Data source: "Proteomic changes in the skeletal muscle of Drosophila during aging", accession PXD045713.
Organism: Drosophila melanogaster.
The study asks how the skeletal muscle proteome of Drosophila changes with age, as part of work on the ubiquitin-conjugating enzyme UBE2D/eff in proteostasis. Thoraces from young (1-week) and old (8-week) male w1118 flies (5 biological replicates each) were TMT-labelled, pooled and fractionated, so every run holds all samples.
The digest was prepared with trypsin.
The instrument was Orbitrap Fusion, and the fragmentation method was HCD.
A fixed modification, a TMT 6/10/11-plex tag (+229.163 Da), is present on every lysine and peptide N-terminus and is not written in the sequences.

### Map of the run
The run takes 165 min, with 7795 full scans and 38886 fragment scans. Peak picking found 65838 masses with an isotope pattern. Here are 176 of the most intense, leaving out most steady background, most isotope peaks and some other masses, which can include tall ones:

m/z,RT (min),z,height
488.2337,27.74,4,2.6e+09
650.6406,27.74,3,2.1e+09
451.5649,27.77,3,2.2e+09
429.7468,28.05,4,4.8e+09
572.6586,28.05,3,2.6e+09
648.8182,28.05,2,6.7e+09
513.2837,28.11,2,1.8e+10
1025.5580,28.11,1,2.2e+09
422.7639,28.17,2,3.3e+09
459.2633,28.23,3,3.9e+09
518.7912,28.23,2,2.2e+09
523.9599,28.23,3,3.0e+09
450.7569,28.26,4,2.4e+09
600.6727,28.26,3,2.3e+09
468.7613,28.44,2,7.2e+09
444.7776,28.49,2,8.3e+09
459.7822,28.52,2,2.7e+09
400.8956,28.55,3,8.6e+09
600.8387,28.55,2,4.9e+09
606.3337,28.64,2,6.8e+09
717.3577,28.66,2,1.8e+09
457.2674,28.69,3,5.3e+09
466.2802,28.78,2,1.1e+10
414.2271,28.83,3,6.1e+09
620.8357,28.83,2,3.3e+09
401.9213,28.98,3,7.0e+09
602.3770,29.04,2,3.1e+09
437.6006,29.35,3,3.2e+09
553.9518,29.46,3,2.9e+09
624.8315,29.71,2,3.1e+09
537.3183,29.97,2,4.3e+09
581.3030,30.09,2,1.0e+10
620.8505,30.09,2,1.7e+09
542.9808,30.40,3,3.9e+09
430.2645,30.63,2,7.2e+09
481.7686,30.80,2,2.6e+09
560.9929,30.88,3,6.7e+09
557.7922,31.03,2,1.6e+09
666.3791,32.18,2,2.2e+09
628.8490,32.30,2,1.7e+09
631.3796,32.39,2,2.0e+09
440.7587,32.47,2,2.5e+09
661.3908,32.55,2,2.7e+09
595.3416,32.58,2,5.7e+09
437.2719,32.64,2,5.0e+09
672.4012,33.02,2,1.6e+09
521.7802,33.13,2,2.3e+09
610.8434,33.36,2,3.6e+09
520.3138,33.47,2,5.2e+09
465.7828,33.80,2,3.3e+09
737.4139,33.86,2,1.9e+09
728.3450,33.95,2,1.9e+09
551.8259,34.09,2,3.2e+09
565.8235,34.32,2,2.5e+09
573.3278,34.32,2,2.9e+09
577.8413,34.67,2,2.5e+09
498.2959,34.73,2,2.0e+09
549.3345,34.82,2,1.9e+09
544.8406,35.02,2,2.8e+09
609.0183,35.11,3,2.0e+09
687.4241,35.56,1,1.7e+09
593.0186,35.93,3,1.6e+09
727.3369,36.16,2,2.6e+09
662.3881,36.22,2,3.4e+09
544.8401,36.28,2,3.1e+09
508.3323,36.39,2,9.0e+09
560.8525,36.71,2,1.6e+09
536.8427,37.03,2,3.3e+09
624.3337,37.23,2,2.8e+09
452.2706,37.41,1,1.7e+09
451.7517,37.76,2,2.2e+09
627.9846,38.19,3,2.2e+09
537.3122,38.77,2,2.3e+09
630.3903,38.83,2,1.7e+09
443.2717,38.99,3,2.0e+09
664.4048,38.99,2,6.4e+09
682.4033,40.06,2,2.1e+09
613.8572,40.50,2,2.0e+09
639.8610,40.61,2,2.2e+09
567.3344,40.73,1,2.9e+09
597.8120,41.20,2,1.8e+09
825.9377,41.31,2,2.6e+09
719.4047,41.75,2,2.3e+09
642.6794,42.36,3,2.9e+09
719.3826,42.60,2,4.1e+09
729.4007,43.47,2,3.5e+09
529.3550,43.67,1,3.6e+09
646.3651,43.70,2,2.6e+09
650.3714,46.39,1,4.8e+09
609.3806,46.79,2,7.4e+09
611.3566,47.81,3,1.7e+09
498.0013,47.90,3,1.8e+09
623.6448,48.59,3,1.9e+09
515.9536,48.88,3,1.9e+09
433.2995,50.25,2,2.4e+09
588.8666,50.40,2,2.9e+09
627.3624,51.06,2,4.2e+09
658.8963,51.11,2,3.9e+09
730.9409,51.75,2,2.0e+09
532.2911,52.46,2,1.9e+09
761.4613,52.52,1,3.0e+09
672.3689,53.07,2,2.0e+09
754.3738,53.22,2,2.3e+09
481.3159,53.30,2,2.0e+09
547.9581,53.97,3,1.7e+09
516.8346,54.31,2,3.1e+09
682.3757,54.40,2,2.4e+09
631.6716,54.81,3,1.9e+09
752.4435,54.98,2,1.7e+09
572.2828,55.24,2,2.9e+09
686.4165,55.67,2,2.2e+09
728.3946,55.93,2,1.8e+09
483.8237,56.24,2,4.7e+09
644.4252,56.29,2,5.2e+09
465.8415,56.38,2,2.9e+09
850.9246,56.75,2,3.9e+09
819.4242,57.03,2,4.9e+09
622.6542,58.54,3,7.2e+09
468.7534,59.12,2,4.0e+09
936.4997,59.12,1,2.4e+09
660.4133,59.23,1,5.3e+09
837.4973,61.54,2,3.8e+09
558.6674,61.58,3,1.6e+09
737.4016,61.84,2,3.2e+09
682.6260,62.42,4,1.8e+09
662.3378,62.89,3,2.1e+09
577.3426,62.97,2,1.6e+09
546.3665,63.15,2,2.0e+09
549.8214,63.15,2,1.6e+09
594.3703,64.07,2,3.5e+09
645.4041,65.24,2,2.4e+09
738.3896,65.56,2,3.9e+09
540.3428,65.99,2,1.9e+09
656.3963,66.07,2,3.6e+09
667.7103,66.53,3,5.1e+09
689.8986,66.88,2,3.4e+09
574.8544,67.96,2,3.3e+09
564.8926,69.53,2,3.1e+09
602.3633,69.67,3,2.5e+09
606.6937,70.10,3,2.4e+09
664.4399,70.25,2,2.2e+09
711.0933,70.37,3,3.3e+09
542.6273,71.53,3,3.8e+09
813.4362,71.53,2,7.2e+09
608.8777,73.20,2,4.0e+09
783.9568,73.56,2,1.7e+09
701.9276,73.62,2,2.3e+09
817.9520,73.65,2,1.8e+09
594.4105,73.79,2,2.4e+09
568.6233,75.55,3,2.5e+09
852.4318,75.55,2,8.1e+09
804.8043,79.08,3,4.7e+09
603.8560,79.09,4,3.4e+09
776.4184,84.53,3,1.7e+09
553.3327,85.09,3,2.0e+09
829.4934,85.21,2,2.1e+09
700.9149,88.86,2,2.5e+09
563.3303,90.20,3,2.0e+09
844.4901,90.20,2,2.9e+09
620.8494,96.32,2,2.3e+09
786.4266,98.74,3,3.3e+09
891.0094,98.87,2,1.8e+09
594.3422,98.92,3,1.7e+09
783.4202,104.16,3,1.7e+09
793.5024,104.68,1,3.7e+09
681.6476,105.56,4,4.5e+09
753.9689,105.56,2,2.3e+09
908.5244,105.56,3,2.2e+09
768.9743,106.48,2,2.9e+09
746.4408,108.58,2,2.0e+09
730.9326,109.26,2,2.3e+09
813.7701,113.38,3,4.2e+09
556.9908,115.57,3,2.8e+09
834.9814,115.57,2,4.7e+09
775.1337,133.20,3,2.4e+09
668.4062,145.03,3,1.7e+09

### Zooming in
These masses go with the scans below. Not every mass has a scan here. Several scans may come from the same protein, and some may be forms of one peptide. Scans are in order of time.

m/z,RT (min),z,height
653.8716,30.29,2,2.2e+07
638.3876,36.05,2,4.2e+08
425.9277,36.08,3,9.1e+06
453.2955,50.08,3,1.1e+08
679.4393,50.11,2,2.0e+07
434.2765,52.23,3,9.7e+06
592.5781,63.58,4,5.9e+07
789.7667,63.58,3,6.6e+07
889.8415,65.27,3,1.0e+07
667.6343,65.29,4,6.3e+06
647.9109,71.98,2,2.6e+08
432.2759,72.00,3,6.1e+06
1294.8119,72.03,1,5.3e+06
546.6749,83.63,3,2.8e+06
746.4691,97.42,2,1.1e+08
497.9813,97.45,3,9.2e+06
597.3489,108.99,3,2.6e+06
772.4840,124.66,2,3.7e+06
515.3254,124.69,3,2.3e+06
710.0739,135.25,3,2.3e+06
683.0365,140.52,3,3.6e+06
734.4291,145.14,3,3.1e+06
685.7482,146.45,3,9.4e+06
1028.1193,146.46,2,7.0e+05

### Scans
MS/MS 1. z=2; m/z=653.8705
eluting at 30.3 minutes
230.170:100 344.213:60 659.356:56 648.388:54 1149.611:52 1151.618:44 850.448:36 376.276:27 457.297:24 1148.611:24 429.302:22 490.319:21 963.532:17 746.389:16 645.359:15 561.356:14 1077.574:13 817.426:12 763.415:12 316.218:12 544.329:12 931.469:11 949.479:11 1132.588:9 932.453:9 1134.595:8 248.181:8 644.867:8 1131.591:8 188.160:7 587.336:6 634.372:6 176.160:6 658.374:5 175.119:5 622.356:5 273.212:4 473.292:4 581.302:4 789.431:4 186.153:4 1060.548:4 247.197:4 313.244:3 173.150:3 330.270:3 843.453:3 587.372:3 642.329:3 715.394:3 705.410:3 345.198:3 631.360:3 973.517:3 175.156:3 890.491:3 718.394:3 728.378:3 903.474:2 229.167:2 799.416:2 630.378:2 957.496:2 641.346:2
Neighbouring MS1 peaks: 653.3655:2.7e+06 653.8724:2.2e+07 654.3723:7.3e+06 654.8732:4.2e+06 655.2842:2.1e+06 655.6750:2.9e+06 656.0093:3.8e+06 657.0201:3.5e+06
Peak annotations:
- y1, 376.276
- y2, 490.319
- y3, 561.356
- y4, 648.388
- y5, 763.415
- y6, 850.448
- y7, 963.532
- b1, 344.213
- b2, 457.297
- b3, 544.329
- b4, 659.356
- b5, 746.389
- b6, 817.426
- b7, 931.469
- y2-NH3, 473.292
- y4-H2O, 630.378
- y4-NH3, 631.360
- b4-H2O, 641.346
- b4-NH3, 642.329
- b5-H2O, 728.378
- b6-H2O, 799.416
- a1, 316.218
- a2, 429.302
- a5, 718.394
- a6, 789.431
- a7, 903.474
- precursor-H2O^2, 644.867
- precursor-NH3^2, 645.359
- cleaved tag, 230.170
Putative peptide: NISDSANK (confidence 0.99)

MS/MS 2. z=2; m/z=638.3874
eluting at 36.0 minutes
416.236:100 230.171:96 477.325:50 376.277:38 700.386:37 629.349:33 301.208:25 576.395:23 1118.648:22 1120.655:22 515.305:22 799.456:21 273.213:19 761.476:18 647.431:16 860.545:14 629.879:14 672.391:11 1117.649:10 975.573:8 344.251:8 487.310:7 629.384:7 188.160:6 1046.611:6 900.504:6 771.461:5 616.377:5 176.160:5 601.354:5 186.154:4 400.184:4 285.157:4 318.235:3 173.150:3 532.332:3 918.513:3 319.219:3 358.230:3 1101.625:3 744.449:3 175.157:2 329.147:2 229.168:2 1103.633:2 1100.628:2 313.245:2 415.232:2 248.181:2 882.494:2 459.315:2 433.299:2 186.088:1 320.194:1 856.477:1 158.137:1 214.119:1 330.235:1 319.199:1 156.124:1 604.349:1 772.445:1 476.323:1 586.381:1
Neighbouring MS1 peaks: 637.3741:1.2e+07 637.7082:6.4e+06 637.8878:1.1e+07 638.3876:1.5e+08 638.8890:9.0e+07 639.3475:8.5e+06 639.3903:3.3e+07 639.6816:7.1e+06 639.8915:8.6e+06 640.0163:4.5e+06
Peak annotations:
- y1, 376.277
- y2, 477.325
- y3, 576.395
- y4, 647.431
- y5, 761.476
- y6, 860.545
- y7, 975.573
- b1, 301.208
- b2, 416.236
- b3, 515.305
- b4, 629.349
- b5, 700.386
- b6, 799.456
- b7, 900.504
- y2-H2O, 459.315
- y5-NH3, 744.449
- b7-H2O, 882.494
- a1, 273.213
- a3, 487.310
- a4, 601.354
- a5, 672.391
- a6, 771.461
- precursor-H2O^2, 629.384
- precursor-NH3^2, 629.879
- internal-NA, 186.088
- internal-VN, 214.119
- internal-VNA, 285.157
- internal-DVN, 329.147
- internal-DVNA, 400.184
- cleaved tag, 230.171
Putative peptide: ADVNAVTK (confidence 0.99)

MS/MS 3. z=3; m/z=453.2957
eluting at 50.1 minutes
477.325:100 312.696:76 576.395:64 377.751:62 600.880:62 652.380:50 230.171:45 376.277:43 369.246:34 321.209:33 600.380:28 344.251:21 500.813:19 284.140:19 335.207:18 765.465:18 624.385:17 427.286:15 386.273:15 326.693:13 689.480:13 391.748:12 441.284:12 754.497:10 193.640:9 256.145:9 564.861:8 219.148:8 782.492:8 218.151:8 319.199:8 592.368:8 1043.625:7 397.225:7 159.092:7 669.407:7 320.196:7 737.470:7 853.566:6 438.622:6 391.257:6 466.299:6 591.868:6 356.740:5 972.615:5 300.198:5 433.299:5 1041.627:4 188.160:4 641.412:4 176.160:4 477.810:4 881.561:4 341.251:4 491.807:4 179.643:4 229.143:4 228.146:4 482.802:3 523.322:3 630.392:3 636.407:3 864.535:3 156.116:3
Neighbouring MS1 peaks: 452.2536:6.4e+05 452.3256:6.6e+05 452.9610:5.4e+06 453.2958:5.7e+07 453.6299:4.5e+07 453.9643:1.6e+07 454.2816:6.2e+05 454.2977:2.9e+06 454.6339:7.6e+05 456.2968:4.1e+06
Peak annotations:
- y1, 376.277
- y2, 477.325
- y3, 576.395
- y4, 689.480
- y6, 972.615
- b1, 386.273
- b1^2, 193.640
- b3, 669.407
- b3^2, 335.207
- b4, 782.492
- b4^2, 391.748
- b5, 881.561
- b5^2, 441.284
- b6^2, 491.807
- b2-NH3, 466.299
- b3-NH3, 652.380
- b3-NH3^2, 326.693
- b4-NH3, 765.465
- b5-NH3, 864.535
- b6-H2O^2, 482.802
- a3, 641.412
- a4, 754.497
- a5, 853.566
- internal-PW-CO, 256.145
- internal-PW, 284.140
- internal-PWI, 397.225
- immonium W, 159.092
- cleaved tag, 230.171
Putative peptide: RPWIVTK (confidence 0.99)

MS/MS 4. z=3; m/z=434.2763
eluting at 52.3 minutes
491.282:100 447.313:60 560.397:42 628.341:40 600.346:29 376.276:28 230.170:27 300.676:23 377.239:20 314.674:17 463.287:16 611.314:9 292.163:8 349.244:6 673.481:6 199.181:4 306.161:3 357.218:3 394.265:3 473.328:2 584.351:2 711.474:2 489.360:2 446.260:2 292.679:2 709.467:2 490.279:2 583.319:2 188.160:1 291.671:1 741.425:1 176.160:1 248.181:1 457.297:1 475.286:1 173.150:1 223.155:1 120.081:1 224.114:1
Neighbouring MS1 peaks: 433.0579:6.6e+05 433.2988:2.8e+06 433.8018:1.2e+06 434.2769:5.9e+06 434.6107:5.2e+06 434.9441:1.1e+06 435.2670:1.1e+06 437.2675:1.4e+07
Peak annotations:
- y1, 376.276
- y2, 447.313
- y3, 560.397
- y4, 673.481
- b1, 377.239
- b2, 491.282
- b3, 628.341
- b3^2, 314.674
- b4, 741.425
- b3-NH3, 611.314
- b3-NH3^2, 306.161
- a1, 349.244
- a2, 463.287
- a3, 600.346
- immonium F, 120.081
- cleaved tag, 230.170
Putative peptide: FNHLIAK (confidence 0.99)

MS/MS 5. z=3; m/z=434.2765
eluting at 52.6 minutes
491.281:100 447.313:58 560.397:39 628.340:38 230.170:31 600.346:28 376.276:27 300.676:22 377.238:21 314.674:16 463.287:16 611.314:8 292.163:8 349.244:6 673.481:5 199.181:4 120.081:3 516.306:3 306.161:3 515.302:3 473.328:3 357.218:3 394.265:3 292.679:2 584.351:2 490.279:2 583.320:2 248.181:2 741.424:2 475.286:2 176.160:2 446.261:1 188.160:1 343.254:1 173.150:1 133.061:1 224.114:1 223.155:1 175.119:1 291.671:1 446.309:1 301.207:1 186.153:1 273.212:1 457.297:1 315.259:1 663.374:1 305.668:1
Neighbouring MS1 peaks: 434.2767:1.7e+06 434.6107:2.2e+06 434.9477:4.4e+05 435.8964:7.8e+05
Same precursor as scan 4 and at about the same time. The peaks in common include that scan's b2, b3, b3^2, b4, y1, y2, y3 and y4.
Peak annotations:
- y1, 376.276
- y2, 447.313
- y3, 560.397
- y4, 673.481
- b1, 377.238
- b2, 491.281
- b3, 628.340
- b3^2, 314.674
- b4, 741.424
- b3-NH3, 611.314
- b3-H2O^2, 305.668
- b3-NH3^2, 306.161
- a1, 349.244
- a2, 463.287
- a3, 600.346
- immonium F, 120.081
- cleaved tag, 230.170
Putative peptide: FNHLIAK (confidence 0.99)

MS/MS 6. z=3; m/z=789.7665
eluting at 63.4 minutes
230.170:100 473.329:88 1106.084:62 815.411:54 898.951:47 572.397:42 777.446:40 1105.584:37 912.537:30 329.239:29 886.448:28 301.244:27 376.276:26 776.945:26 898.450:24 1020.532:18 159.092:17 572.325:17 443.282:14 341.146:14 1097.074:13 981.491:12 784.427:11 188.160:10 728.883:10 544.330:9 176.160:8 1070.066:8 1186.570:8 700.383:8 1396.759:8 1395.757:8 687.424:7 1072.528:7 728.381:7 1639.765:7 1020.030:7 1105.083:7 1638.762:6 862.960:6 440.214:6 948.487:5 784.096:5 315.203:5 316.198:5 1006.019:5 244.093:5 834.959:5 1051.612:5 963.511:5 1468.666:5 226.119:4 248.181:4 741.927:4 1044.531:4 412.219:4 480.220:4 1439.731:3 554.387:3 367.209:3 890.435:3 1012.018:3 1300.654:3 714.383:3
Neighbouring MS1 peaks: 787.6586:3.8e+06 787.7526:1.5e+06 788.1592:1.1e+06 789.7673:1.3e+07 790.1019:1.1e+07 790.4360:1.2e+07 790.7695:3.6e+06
Peak annotations:
- y1, 376.276
- y2, 473.329
- y3, 572.397
- y4, 687.424
- y6, 912.537
- y11^2, 776.945
- y15^2, 1020.030
- b1, 329.239
- b2, 443.282
- b3, 572.325
- b4, 700.383
- b5, 815.411
- b6, 886.448
- b7, 1072.528
- b8, 1186.570
- b10^2, 728.381
- b13^2, 898.450
- y3-H2O, 554.387
- y7-NH3, 1051.612
- a1, 301.244
- a3, 544.330
- a7, 1044.531
- precursor-NH3^3, 784.096
- internal-PQ, 226.119
- internal-NE, 244.093
- internal-PQD, 341.146
- internal-PQDV, 440.214
- immonium W, 159.092
- cleaved tag, 230.170
- b10^2 iso1, 728.883
- y11^2 iso1, 777.446
- precursor-NH3^3 iso1, 784.427
- b13^2 iso1, 898.951
Putative peptide: VNEQDAWNLRPQDVPK (confidence 0.99)

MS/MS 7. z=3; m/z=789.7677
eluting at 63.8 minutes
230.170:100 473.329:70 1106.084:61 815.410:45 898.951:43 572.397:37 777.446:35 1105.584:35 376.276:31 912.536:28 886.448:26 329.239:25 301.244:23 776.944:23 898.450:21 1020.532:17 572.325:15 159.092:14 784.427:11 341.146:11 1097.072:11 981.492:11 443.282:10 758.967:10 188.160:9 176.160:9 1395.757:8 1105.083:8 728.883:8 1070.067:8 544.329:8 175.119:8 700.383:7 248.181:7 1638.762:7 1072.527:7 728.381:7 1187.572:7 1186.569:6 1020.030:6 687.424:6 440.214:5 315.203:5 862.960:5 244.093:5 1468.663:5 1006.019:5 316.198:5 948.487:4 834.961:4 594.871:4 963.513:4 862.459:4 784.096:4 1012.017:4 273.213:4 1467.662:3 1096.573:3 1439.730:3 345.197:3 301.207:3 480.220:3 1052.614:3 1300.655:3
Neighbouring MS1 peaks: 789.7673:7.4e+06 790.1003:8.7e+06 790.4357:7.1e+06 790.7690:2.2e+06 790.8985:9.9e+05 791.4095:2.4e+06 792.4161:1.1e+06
The same precursor as scan 6 and at about the same time. Recurring here: scan 6's b13^2, y1, y2, y3, y4, y6, y11^2 and y15^2.
Peak annotations:
- y1, 376.276
- y2, 473.329
- y3, 572.397
- y4, 687.424
- y6, 912.536
- y11^2, 776.944
- y15^2, 1020.030
- b1, 329.239
- b2, 443.282
- b3, 572.325
- b4, 700.383
- b5, 815.410
- b6, 886.448
- b7, 1072.527
- b8, 1186.569
- b10^2, 728.381
- b13^2, 898.450
- a1, 301.244
- a3, 544.329
- precursor-NH3^3, 784.096
- internal-NE, 244.093
- internal-PQD, 341.146
- internal-PQDV, 440.214
- immonium W, 159.092
- cleaved tag, 230.170
- b10^2 iso1, 728.883
- y11^2 iso1, 777.446
- b13^2 iso1, 898.951
- b8 iso1, 1187.572
Putative peptide: VNEQDAWNLRPQDVPK (confidence 0.99)

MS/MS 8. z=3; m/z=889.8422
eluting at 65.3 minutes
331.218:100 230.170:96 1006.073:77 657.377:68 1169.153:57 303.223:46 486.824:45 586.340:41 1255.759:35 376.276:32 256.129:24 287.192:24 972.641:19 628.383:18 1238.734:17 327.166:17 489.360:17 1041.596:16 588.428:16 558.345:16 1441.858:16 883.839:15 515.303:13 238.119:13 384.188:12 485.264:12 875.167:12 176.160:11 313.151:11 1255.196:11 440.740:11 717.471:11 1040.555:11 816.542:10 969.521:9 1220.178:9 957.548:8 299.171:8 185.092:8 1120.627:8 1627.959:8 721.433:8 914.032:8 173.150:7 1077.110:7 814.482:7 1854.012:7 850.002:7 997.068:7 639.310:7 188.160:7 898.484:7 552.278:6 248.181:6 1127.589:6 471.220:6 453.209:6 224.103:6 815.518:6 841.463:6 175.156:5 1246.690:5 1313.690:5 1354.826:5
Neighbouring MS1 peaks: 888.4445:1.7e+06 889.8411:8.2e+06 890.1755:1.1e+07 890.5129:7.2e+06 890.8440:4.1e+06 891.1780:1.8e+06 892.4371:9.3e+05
Peak annotations:
- y1, 376.276
- y2, 489.360
- y3, 588.428
- y4, 717.471
- y5, 816.542
- y6, 972.641
- y6^2, 486.824
- y9, 1255.759
- y9^2, 628.383
- y10, 1354.826
- y11, 1441.858
- y11^2, 721.433
- y13, 1627.959
- y13^2, 814.482
- y14^2, 850.002
- y16^2, 914.032
- y17^2, 957.548
- y18^2, 1006.073
- y19^2, 1041.596
- y20^2, 1077.110
- y21^2, 1120.627
- y22^2, 1169.153
- b1, 331.218
- b3, 515.303
- b4, 586.340
- b5, 657.377
- b7, 841.463
- b8, 898.484
- b9, 969.521
- b10, 1040.555
- b11, 1127.589
- b13, 1313.690
- y9-NH3, 1238.734
- y18-H2O^2, 997.068
- a1, 303.223
- a4, 558.345
- precursor-H2O^3, 883.839
- internal-PS, 185.092
- internal-PSA-H2O, 238.119
- internal-PSA, 256.129
- internal-APSG, 313.151
- internal-PSAA, 327.166
- internal-PSGAA, 384.188
- internal-PSGAAS, 471.220
- cleaved tag, 230.170
Putative peptide: TPSAAPSGAASVSVPADRVEVLK (confidence 0.99)

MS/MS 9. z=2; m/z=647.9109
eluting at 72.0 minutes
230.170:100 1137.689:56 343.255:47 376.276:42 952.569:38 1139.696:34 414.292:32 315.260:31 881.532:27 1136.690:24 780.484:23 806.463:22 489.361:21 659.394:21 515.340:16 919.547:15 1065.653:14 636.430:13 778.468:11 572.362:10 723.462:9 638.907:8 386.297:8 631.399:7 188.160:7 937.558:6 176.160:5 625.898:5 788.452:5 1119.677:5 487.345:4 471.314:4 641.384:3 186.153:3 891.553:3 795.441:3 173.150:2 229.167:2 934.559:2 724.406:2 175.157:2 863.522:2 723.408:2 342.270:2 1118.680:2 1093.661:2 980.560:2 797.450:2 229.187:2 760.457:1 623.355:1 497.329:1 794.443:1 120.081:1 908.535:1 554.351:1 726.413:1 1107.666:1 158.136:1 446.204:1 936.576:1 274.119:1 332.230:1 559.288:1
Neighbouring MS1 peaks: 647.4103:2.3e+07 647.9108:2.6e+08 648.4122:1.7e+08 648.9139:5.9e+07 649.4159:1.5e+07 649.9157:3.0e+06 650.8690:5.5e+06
Peak annotations:
- y1, 376.276
- y2, 489.361
- y3, 636.430
- y4, 723.462
- y5, 780.484
- y6, 881.532
- y7, 952.569
- b1, 343.255
- b2, 414.292
- b3, 515.340
- b4, 572.362
- b5, 659.394
- b6, 806.463
- b7, 919.547
- y6-H2O, 863.522
- y7-H2O, 934.559
- b3-H2O, 497.329
- b4-H2O, 554.351
- b5-H2O, 641.384
- b6-H2O, 788.452
- a1, 315.260
- a2, 386.297
- a3, 487.345
- a5, 631.399
- a6, 778.468
- a7, 891.553
- precursor-H2O^2, 638.907
- immonium F, 120.081
- cleaved tag, 230.170
Putative peptide: LATGSFLK (confidence 0.99)

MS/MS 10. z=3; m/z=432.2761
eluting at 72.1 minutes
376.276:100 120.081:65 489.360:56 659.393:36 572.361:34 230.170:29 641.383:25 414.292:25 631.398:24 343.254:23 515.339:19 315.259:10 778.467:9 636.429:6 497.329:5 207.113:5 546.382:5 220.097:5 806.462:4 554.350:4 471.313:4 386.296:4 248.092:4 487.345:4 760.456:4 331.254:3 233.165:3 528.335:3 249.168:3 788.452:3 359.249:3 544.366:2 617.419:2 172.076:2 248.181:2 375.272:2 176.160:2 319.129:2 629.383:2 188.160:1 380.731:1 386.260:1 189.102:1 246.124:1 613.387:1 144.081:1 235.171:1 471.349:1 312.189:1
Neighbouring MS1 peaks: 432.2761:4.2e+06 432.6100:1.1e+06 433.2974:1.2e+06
Same neutral mass as scan 9, at another charge and at about the same time. The peaks in common include scan 9's b2, b3, b4, b5, b6, y1, y2 and y3.
Peak annotations:
- y1, 376.276
- y2, 489.360
- y3, 636.429
- b1, 343.254
- b2, 414.292
- b3, 515.339
- b4, 572.361
- b5, 659.393
- b6, 806.462
- y1-NH3, 359.249
- y2-H2O, 471.349
- b3-H2O, 497.329
- b4-H2O, 554.350
- b5-H2O, 641.383
- b6-H2O, 788.452
- a1, 315.259
- a2, 386.296
- a3, 487.345
- a4, 544.366
- a5, 631.398
- a6, 778.467
- immonium F, 120.081
- cleaved tag, 230.170
Putative peptide: LATGSFLK (confidence 0.99)

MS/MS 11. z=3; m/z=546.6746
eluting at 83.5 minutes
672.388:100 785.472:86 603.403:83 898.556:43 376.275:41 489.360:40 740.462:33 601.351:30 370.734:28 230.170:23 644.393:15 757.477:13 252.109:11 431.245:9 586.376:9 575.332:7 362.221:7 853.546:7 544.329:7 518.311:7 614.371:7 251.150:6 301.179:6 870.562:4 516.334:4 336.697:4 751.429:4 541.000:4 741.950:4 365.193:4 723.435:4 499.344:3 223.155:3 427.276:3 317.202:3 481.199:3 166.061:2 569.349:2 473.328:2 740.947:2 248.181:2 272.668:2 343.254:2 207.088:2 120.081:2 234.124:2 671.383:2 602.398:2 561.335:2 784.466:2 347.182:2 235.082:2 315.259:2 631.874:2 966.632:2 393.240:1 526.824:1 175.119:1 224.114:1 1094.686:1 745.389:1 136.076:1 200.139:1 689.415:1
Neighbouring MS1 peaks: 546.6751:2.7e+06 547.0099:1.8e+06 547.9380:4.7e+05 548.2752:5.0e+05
Peak annotations:
- y1, 376.275
- y2, 489.360
- y3, 603.403
- y4, 740.462
- y4^2, 370.734
- y5, 853.546
- y5^2, 427.276
- y6, 966.632
- y8, 1094.686
- b1, 317.202
- b2, 431.245
- b3, 544.329
- b4, 601.351
- b5, 672.388
- b6, 785.472
- b7, 898.556
- b8^2, 518.311
- b9^2, 575.332
- b10^2, 631.874
- y3-NH3, 586.376
- y4-NH3, 723.435
- y4-NH3^2, 362.221
- a3, 516.334
- a5, 644.393
- a6, 757.477
- a7, 870.562
- precursor-NH3^3, 541.000
- internal-LH-CO, 223.155
- internal-HN-CO, 224.114
- internal-LH, 251.150
- internal-HN, 252.109
- internal-LHN, 365.193
- cleaved tag, 230.170
Putative peptide: SNLGALLHNLK (confidence 0.99)

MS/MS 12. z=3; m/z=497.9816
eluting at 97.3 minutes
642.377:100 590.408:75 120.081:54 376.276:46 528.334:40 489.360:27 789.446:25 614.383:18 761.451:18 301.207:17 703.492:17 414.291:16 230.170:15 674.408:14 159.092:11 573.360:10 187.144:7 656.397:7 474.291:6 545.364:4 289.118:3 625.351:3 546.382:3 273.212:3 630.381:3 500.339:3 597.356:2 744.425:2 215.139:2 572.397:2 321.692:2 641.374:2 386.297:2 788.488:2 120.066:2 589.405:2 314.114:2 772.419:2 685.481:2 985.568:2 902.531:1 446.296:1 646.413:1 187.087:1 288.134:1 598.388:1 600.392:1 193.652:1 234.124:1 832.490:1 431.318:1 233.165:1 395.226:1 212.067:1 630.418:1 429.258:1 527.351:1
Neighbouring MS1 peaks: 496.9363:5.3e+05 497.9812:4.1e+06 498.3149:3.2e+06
Peak annotations:
- y1, 376.276
- y2, 489.360
- y3, 590.408
- y4, 703.492
- b1, 301.207
- b2, 414.291
- b3, 528.334
- b4, 642.377
- b5, 789.446
- b6, 902.531
- y3-H2O, 572.397
- y4-H2O, 685.481
- y6-NH3^2, 474.291
- b4-NH3, 625.351
- b5-NH3, 772.419
- b7-H2O, 985.568
- a1, 273.212
- a2, 386.297
- a3, 500.339
- a4, 614.383
- a5, 761.451
- internal-IT-CO, 187.144
- internal-IT, 215.139
- immonium F, 120.081
- cleaved tag, 230.170
Putative peptide: ALNNFITLK (confidence 0.99)

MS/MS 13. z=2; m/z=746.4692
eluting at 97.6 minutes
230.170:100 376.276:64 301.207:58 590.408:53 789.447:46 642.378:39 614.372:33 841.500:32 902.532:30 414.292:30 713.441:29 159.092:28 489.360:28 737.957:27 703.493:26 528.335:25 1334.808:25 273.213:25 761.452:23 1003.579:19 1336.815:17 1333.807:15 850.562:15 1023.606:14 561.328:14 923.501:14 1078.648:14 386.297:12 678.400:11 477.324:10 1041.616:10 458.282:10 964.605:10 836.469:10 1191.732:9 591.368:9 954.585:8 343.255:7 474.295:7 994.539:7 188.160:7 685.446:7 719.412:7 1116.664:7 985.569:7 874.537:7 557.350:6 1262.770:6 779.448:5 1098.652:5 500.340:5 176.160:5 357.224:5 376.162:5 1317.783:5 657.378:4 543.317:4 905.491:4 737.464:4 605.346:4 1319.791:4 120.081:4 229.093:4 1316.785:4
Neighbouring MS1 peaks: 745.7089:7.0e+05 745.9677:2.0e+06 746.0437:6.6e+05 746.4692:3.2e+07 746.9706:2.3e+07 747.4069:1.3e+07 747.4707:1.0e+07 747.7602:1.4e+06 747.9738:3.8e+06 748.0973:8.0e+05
The same neutral mass as scan 12, in a different charge state and at about the same time. The peaks in common include that scan's b3, b4, b5, b6, y1, y2, y3 and y4.
Peak annotations:
- y1, 376.276
- y2, 489.360
- y3, 590.408
- y4, 703.493
- y5, 850.562
- y6, 964.605
- y7, 1078.648
- y8, 1191.732
- b1, 301.207
- b2, 414.292
- b3, 528.335
- b4, 642.378
- b5, 789.447
- b6, 902.532
- b7, 1003.579
- b8, 1116.664
- y6-NH3^2, 474.295
- b7-H2O, 985.569
- b8-H2O, 1098.652
- a1, 273.213
- a2, 386.297
- a3, 500.340
- a5, 761.452
- a6, 874.537
- precursor-H2O^2, 737.464
- precursor-NH3^2, 737.957
- internal-NN, 229.093
- internal-NNF, 376.162
- immonium F, 120.081
- cleaved tag, 230.170
Putative peptide: ALNNFITLK (confidence 0.99)

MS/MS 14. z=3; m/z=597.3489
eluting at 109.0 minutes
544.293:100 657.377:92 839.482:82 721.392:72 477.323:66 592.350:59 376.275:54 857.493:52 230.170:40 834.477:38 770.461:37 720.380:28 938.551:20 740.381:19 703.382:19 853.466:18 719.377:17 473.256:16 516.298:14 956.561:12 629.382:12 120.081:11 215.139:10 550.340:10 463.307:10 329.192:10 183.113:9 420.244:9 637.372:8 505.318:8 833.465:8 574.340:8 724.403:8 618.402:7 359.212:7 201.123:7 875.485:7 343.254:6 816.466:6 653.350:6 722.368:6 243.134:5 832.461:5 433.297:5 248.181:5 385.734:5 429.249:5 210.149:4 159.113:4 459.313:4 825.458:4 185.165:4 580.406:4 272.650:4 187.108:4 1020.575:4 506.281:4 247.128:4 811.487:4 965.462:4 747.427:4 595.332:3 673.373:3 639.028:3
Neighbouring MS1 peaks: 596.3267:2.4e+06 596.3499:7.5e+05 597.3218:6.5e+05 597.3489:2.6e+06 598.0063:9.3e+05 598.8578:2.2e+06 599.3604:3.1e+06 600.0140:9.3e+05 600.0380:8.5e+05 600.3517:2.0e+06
Peak annotations:
- y1, 376.275
- y2, 477.323
- y3, 592.350
- y4, 721.392
- y5, 834.477
- y7, 1020.575
- b1, 359.212
- b2, 473.256
- b3, 544.293
- b4, 657.377
- b5, 770.461
- b6, 857.493
- b7, 956.561
- y2-H2O, 459.313
- y3-H2O, 574.340
- y4-H2O, 703.382
- y5-H2O, 816.466
- b6-H2O, 839.482
- b7-H2O, 938.551
- a3, 516.298
- a4, 629.382
- internal-SV-CO, 159.113
- internal-LS-H2O, 183.113
- internal-SV, 187.108
- internal-LS, 201.123
- internal-IE-CO, 215.139
- internal-IE, 243.134
- cleaved tag, 230.170
Putative peptide: ENAILSVIEDTK (confidence 0.99)

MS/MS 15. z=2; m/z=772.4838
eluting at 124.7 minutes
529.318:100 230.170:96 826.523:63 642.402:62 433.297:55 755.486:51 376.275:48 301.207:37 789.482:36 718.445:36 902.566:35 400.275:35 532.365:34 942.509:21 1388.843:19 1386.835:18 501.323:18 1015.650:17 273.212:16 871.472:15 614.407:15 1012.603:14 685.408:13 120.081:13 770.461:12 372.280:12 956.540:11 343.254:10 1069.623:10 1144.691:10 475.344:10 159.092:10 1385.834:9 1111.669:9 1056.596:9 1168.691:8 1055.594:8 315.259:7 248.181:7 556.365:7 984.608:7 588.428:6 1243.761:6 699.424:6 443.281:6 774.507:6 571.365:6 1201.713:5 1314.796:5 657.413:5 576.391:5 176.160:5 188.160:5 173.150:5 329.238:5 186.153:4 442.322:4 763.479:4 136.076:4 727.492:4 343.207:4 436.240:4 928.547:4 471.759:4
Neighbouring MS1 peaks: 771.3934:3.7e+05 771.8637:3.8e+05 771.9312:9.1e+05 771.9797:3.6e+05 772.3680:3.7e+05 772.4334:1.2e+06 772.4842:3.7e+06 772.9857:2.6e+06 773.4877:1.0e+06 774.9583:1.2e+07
Peak annotations:
- y1, 376.275
- y2, 433.297
- y3, 532.365
- y4, 718.445
- y5, 789.482
- y6, 902.566
- y7, 1015.650
- y8, 1144.691
- y9, 1243.761
- b1, 301.207
- b2, 400.275
- b3, 529.318
- b4, 642.402
- b5, 755.486
- b6, 826.523
- b7, 1012.603
- b8, 1111.669
- b9, 1168.691
- a1, 273.212
- a2, 372.280
- a3, 501.323
- a4, 614.407
- a5, 727.492
- a7, 984.608
- precursor-H2O^2, 763.479
- immonium W, 159.092
- cleaved tag, 230.170
Putative peptide: AVEILAWVGK (confidence 0.99)

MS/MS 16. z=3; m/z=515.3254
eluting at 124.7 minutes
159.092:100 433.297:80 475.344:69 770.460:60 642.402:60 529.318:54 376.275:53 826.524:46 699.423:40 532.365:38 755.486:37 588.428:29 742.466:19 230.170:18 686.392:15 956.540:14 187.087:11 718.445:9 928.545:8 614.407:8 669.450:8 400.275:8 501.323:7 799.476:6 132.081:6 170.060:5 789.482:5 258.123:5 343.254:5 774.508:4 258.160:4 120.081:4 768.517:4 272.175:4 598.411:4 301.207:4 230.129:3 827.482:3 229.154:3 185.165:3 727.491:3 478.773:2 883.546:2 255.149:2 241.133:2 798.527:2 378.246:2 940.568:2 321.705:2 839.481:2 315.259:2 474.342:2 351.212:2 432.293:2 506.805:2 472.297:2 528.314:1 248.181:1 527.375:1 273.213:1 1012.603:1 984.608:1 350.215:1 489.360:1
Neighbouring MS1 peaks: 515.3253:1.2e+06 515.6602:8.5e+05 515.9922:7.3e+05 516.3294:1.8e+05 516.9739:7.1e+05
The same neutral mass as scan 15, in a different charge state and at about the same time. Recurring here: scan 15's b5, b6, b7, y1, y2, y3, y4 and y5.
Peak annotations:
- y1, 376.275
- y2, 433.297
- y3, 532.365
- y4, 718.445
- y5, 789.482
- b1, 301.207
- b2, 400.275
- b3, 529.318
- b4, 642.402
- b5, 755.486
- b6, 826.524
- b7, 1012.603
- y4-NH3^2, 351.212
- a1, 273.213
- a3, 501.323
- a4, 614.407
- a5, 727.491
- a6, 798.527
- a7, 984.608
- internal-AW-CO, 230.129
- internal-AW, 258.123
- immonium W, 159.092
- cleaved tag, 230.170
Putative peptide: AVEILAWVGK (confidence 0.99)

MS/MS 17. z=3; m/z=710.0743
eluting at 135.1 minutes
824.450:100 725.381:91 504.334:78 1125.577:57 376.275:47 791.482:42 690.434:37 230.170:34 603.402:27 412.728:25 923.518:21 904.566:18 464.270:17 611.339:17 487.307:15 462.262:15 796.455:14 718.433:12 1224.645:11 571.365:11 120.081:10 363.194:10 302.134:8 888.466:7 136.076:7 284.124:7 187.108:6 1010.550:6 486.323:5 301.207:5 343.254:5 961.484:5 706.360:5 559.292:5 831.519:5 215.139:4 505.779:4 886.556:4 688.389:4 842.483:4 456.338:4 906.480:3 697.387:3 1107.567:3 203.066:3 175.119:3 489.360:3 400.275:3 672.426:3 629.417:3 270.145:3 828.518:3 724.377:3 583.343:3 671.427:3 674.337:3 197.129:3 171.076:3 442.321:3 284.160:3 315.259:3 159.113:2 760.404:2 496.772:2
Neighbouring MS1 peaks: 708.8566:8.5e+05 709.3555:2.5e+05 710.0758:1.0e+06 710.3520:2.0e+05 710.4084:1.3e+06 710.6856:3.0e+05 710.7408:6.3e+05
Peak annotations:
- y1, 376.275
- y2, 504.334
- y3, 603.402
- y4, 690.434
- y5, 791.482
- y6, 904.566
- b1, 301.207
- b2, 464.270
- b3, 611.339
- b4, 725.381
- b5, 824.450
- b6, 923.518
- b7, 1010.550
- b8, 1125.577
- b9, 1224.645
- y2-H2O, 486.323
- y2-NH3, 487.307
- y4-H2O, 672.426
- y6-H2O, 886.556
- b8-H2O, 1107.567
- a3, 583.343
- a4, 697.387
- a5, 796.455
- internal-VS-CO, 159.113
- internal-VS, 187.108
- internal-LT-H2O, 197.129
- internal-SD, 203.066
- internal-LT, 215.139
- internal-VSD-H2O, 284.124
- internal-VSD, 302.134
- immonium F, 120.081
- immonium Y, 136.076
- cleaved tag, 230.170
Putative peptide: AYFNVVSDVLTSVQK (confidence 0.99)
Probably mixed in: VDDFLSYVTSVAQHYR [z=3] - y1 175.119, b3 559.292, y5 674.337, b4 706.360, b6 906.480, y8 961.484

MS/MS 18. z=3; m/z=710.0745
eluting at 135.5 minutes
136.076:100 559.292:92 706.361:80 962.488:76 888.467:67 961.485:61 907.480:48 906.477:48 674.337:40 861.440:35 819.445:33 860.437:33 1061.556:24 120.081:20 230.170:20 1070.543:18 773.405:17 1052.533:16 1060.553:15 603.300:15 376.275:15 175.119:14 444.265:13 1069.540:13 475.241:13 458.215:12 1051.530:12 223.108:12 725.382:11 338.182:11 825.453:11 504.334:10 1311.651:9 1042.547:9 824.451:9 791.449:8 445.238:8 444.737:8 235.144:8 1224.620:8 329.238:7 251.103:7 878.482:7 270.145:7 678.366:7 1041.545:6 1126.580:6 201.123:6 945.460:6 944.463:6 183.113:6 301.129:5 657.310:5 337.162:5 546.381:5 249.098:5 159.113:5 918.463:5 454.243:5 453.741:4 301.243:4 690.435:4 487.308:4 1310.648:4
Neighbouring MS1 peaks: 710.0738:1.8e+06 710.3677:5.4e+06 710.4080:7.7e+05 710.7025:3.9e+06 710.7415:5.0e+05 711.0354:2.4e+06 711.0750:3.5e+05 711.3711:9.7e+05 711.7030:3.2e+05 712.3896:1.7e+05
The same precursor as scan 17 and at about the same time. Shared peaks include that scan's b4, b5, y1, y2 and y4.
Peak annotations:
- y1, 376.275
- y2, 504.334
- y4, 690.435
- b4, 725.382
- b5, 824.451
- y2-NH3, 487.308
- immonium F, 120.081
- immonium Y, 136.076
- cleaved tag, 230.170
Putative peptide: AYFNVVSDVLTSVQK (confidence 0.90)
Probably mixed in: VDDFLSYVTSVAQHYR [z=3] - y1 175.119, y2 338.182, b2 444.265, y3 475.241, b3 559.292, y4 603.300, y5 674.337, b4 706.361, y6 773.405, b5 819.445, y7 860.437, b6 906.477, y8 961.485, y9 1060.553, b7 1069.540, y11 1310.648

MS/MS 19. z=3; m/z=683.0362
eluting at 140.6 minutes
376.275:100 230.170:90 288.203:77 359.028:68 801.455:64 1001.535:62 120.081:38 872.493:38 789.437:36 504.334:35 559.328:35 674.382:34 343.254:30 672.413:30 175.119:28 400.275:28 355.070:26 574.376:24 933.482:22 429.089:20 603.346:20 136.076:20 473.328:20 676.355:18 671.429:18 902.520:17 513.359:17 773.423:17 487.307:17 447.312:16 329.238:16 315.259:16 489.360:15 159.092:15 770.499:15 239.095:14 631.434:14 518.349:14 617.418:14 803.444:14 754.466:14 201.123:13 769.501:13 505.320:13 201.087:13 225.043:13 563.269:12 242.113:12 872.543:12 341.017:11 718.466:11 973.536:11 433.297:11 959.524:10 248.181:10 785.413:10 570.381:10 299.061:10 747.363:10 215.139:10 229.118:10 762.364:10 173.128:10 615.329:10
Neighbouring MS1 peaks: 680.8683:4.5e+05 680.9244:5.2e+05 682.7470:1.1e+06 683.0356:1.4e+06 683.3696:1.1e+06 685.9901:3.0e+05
Peak annotations:
- y1, 175.119
- y2, 288.203
- y5, 603.346
- y6, 674.382
- y8, 933.482
- b1, 343.254
- b3, 559.328
- b4, 672.413
- b5, 801.455
- b6, 872.493
- b7, 1001.535
- y7-NH3, 785.413
- a1, 315.259
- a7, 973.536
- cleaved tag, 230.170
Putative peptide: ISELEAELMQASIDLR (confidence 0.99)

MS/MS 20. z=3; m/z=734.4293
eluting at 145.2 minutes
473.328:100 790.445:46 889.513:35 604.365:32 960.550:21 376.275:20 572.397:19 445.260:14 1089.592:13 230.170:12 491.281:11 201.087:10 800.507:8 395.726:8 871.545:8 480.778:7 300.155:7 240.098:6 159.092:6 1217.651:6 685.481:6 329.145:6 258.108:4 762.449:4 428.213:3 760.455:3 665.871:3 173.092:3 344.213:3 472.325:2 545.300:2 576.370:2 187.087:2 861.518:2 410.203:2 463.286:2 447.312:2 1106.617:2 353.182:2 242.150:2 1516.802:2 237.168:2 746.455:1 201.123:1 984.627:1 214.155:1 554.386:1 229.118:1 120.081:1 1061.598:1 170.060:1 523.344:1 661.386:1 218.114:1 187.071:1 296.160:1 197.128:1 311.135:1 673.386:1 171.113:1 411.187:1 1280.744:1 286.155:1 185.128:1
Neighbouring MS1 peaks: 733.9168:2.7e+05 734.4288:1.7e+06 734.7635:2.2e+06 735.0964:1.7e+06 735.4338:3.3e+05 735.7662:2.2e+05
Peak annotations:
- y1, 376.275
- y2, 473.328
- y2^2, 237.168
- y3, 572.397
- y4, 685.481
- y5, 800.507
- y6, 871.545
- y7, 984.627
- b1, 344.213
- b2, 491.281
- b3, 604.365
- b4, 790.445
- b5, 889.513
- b6, 960.550
- b7, 1089.592
- b8, 1217.651
- b11, 1516.802
- y3-H2O, 554.386
- a2, 463.286
- a3, 576.370
- a4, 762.449
- a5, 861.518
- a7, 1061.598
- internal-VA, 171.113
- internal-AE-CO, 173.092
- internal-LA, 185.128
- internal-AD, 187.071
- internal-VP, 197.128
- internal-AE, 201.087
- internal-DI-CO, 201.123
- internal-QL-CO, 214.155
- internal-DI, 229.118
- internal-EQ-H2O, 240.098
- internal-QL, 242.150
- internal-EQ, 258.108
- internal-WV, 286.155
- internal-VAE, 300.155
- internal-AEQ-H2O, 311.135
- internal-AEQ, 329.145
- internal-VAEQ, 428.213
- immonium F, 120.081
- immonium W, 159.092
- cleaved tag, 230.170
Putative peptide: NFIWVAEQLADIVPK (confidence 0.99)

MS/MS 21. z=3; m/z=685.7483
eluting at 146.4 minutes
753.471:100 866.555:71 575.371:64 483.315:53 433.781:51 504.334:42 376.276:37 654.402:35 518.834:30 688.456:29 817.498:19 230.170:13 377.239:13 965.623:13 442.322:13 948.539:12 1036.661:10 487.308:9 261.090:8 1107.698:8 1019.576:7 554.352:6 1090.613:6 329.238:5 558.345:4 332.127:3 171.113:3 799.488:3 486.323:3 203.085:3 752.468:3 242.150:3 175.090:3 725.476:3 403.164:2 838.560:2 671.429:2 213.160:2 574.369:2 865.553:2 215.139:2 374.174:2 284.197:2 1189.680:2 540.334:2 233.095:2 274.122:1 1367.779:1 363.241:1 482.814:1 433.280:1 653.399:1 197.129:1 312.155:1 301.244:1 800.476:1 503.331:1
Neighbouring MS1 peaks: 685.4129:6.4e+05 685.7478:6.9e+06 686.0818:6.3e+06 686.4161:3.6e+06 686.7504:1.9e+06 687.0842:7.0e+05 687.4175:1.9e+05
Peak annotations:
- y1, 376.276
- y2, 504.334
- y3, 575.371
- y4, 688.456
- y5, 817.498
- y6, 948.539
- y7, 1019.576
- y8, 1090.613
- y9, 1189.680
- b1, 329.238
- b2, 442.322
- b4, 654.402
- b5, 753.471
- b6, 866.555
- b7, 965.623
- b8, 1036.661
- b9, 1107.698
- b11, 1367.779
- y2-H2O, 486.323
- y2-NH3, 487.308
- y3-NH3, 558.345
- y4-NH3, 671.429
- y5-H2O, 799.488
- y5-NH3, 800.476
- a1, 301.244
- a5, 725.476
- a6, 838.560
- internal-VA, 171.113
- internal-AM-CO, 175.090
- internal-AM, 203.085
- internal-VI, 213.160
- internal-ME-CO, 233.095
- internal-VAA, 242.150
- internal-ME, 261.090
- internal-AAM, 274.122
- internal-IVA, 284.197
- internal-PDV, 312.155
- internal-AME, 332.127
- internal-MEI, 374.174
- internal-AAME, 403.164
- cleaved tag, 230.170
Putative peptide: VLPDVIVAAMEIAQK (confidence 0.99)

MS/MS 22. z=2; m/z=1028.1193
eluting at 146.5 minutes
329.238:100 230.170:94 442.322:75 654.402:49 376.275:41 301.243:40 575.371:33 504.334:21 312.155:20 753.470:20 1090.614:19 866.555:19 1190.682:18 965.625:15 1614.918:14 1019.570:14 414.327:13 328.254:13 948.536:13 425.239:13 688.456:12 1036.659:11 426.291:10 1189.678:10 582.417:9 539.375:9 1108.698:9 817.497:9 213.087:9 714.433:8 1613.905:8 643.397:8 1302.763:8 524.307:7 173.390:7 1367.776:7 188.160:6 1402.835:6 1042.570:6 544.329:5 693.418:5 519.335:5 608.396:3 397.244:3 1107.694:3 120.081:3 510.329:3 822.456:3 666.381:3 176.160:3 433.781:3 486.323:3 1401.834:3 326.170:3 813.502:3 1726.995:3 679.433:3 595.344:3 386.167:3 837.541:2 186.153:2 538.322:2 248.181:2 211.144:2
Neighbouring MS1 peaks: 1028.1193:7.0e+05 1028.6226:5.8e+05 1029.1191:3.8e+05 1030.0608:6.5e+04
Same neutral mass as scan 21, at another charge and at about the same time. Recurring here: scan 21's y2, y3, y4, y5, y6, y7, y8 and y9.
Peak annotations:
- y1, 376.275
- y2, 504.334
- y3, 575.371
- y4, 688.456
- y5, 817.497
- y6, 948.536
- y7, 1019.570
- y8, 1090.614
- y9, 1189.678
- y9^2, 595.344
- y10, 1302.763
- y11, 1401.834
- y13, 1613.905
- y14, 1726.995
- b1, 329.238
- b2, 442.322
- b3, 539.375
- b4, 654.402
- b5, 753.470
- b6, 866.555
- b7, 965.625
- b8, 1036.659
- b9, 1107.694
- b11, 1367.776
- y2-H2O, 486.323
- a1, 301.243
- a2, 414.327
- internal-LP, 211.144
- internal-PD, 213.087
- internal-PDV, 312.155
- internal-LPD, 326.170
- internal-LPDV, 425.239
- internal-PDVIV, 524.307
- cleaved tag, 230.170
- y13 iso1, 1614.918
Putative peptide: VLPDVIVAAMEIAQK (confidence 0.99)

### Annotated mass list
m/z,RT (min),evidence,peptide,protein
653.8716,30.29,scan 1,NISDSANK,Nup93-2
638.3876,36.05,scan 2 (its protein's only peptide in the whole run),ADVNAVTK,LP22840p (Q7KTP7) (rests on one peptide)
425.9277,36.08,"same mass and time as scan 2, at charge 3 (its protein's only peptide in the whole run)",ADVNAVTK,LP22840p (Q7KTP7) (rests on one peptide)
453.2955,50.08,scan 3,RPWIVTK,RH26533p (Q8SZK5)
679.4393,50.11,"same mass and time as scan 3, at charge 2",RPWIVTK,RH26533p (Q8SZK5)
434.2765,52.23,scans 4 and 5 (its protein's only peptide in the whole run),FNHLIAK,anon-21Cb (rests on one peptide)
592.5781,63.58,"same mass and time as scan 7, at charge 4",VNEQDAWNLRPQDVPK,RH26533p (Q8SZK5)
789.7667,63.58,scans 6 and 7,VNEQDAWNLRPQDVPK,RH26533p (Q8SZK5)
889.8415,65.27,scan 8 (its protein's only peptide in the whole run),TPSAAPSGAASVSVPADRVEVLK,Dbct (rests on one peptide)
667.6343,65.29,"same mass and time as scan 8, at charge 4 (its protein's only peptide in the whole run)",TPSAAPSGAASVSVPADRVEVLK,Dbct (rests on one peptide)
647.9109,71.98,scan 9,LATGSFLK,Paics
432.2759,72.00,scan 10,LATGSFLK,Paics
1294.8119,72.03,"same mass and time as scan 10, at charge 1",LATGSFLK,Paics
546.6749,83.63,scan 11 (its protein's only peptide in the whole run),SNLGALLHNLK,GlcAT-S (rests on one peptide)
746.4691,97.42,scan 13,ALNNFITLK,Paics
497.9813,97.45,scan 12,ALNNFITLK,Paics
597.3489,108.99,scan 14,ENAILSVIEDTK,Nup93-2
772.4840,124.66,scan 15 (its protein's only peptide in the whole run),AVEILAWVGK,Mms19 (rests on one peptide)
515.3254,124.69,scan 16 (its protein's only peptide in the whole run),AVEILAWVGK,Mms19 (rests on one peptide)
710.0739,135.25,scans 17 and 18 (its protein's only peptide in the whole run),AYFNVVSDVLTSVQK,Cog2 (rests on one peptide)
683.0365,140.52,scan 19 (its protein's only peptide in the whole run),ISELEAELMQASIDLR,"Uncharacterized protein, isoform C (Q9VF13) (rests on one peptide)"
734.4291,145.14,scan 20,NFIWVAEQLADIVPK,Paics
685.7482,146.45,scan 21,VLPDVIVAAMEIAQK,Nup93-2
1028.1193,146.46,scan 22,VLPDVIVAAMEIAQK,Nup93-2

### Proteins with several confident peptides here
- Scans 1, 14, 21 and 22: 3 peptides of Nuclear pore protein (Nup93-2, Q9VFE7). These scans cover residues 101-112, 114-121 and 727-741 of its 796 residues.
- Scans 3, 6 and 7: 2 peptides of RH26533p (Dmel\CG31769, Q8SZK5). These scans cover residues 55-61 and 165-180 of its 311 residues.
- Scans 9, 10, 12, 13 and 20: 3 peptides of Bifunctional phosphoribosylaminoimidazole carboxylase/phosphoribosylaminoimidazole succinocarboxamide synthetase (Paics, Q9I7S8). These scans cover residues 108-115, 252-266 and 409-417 of its 429 residues.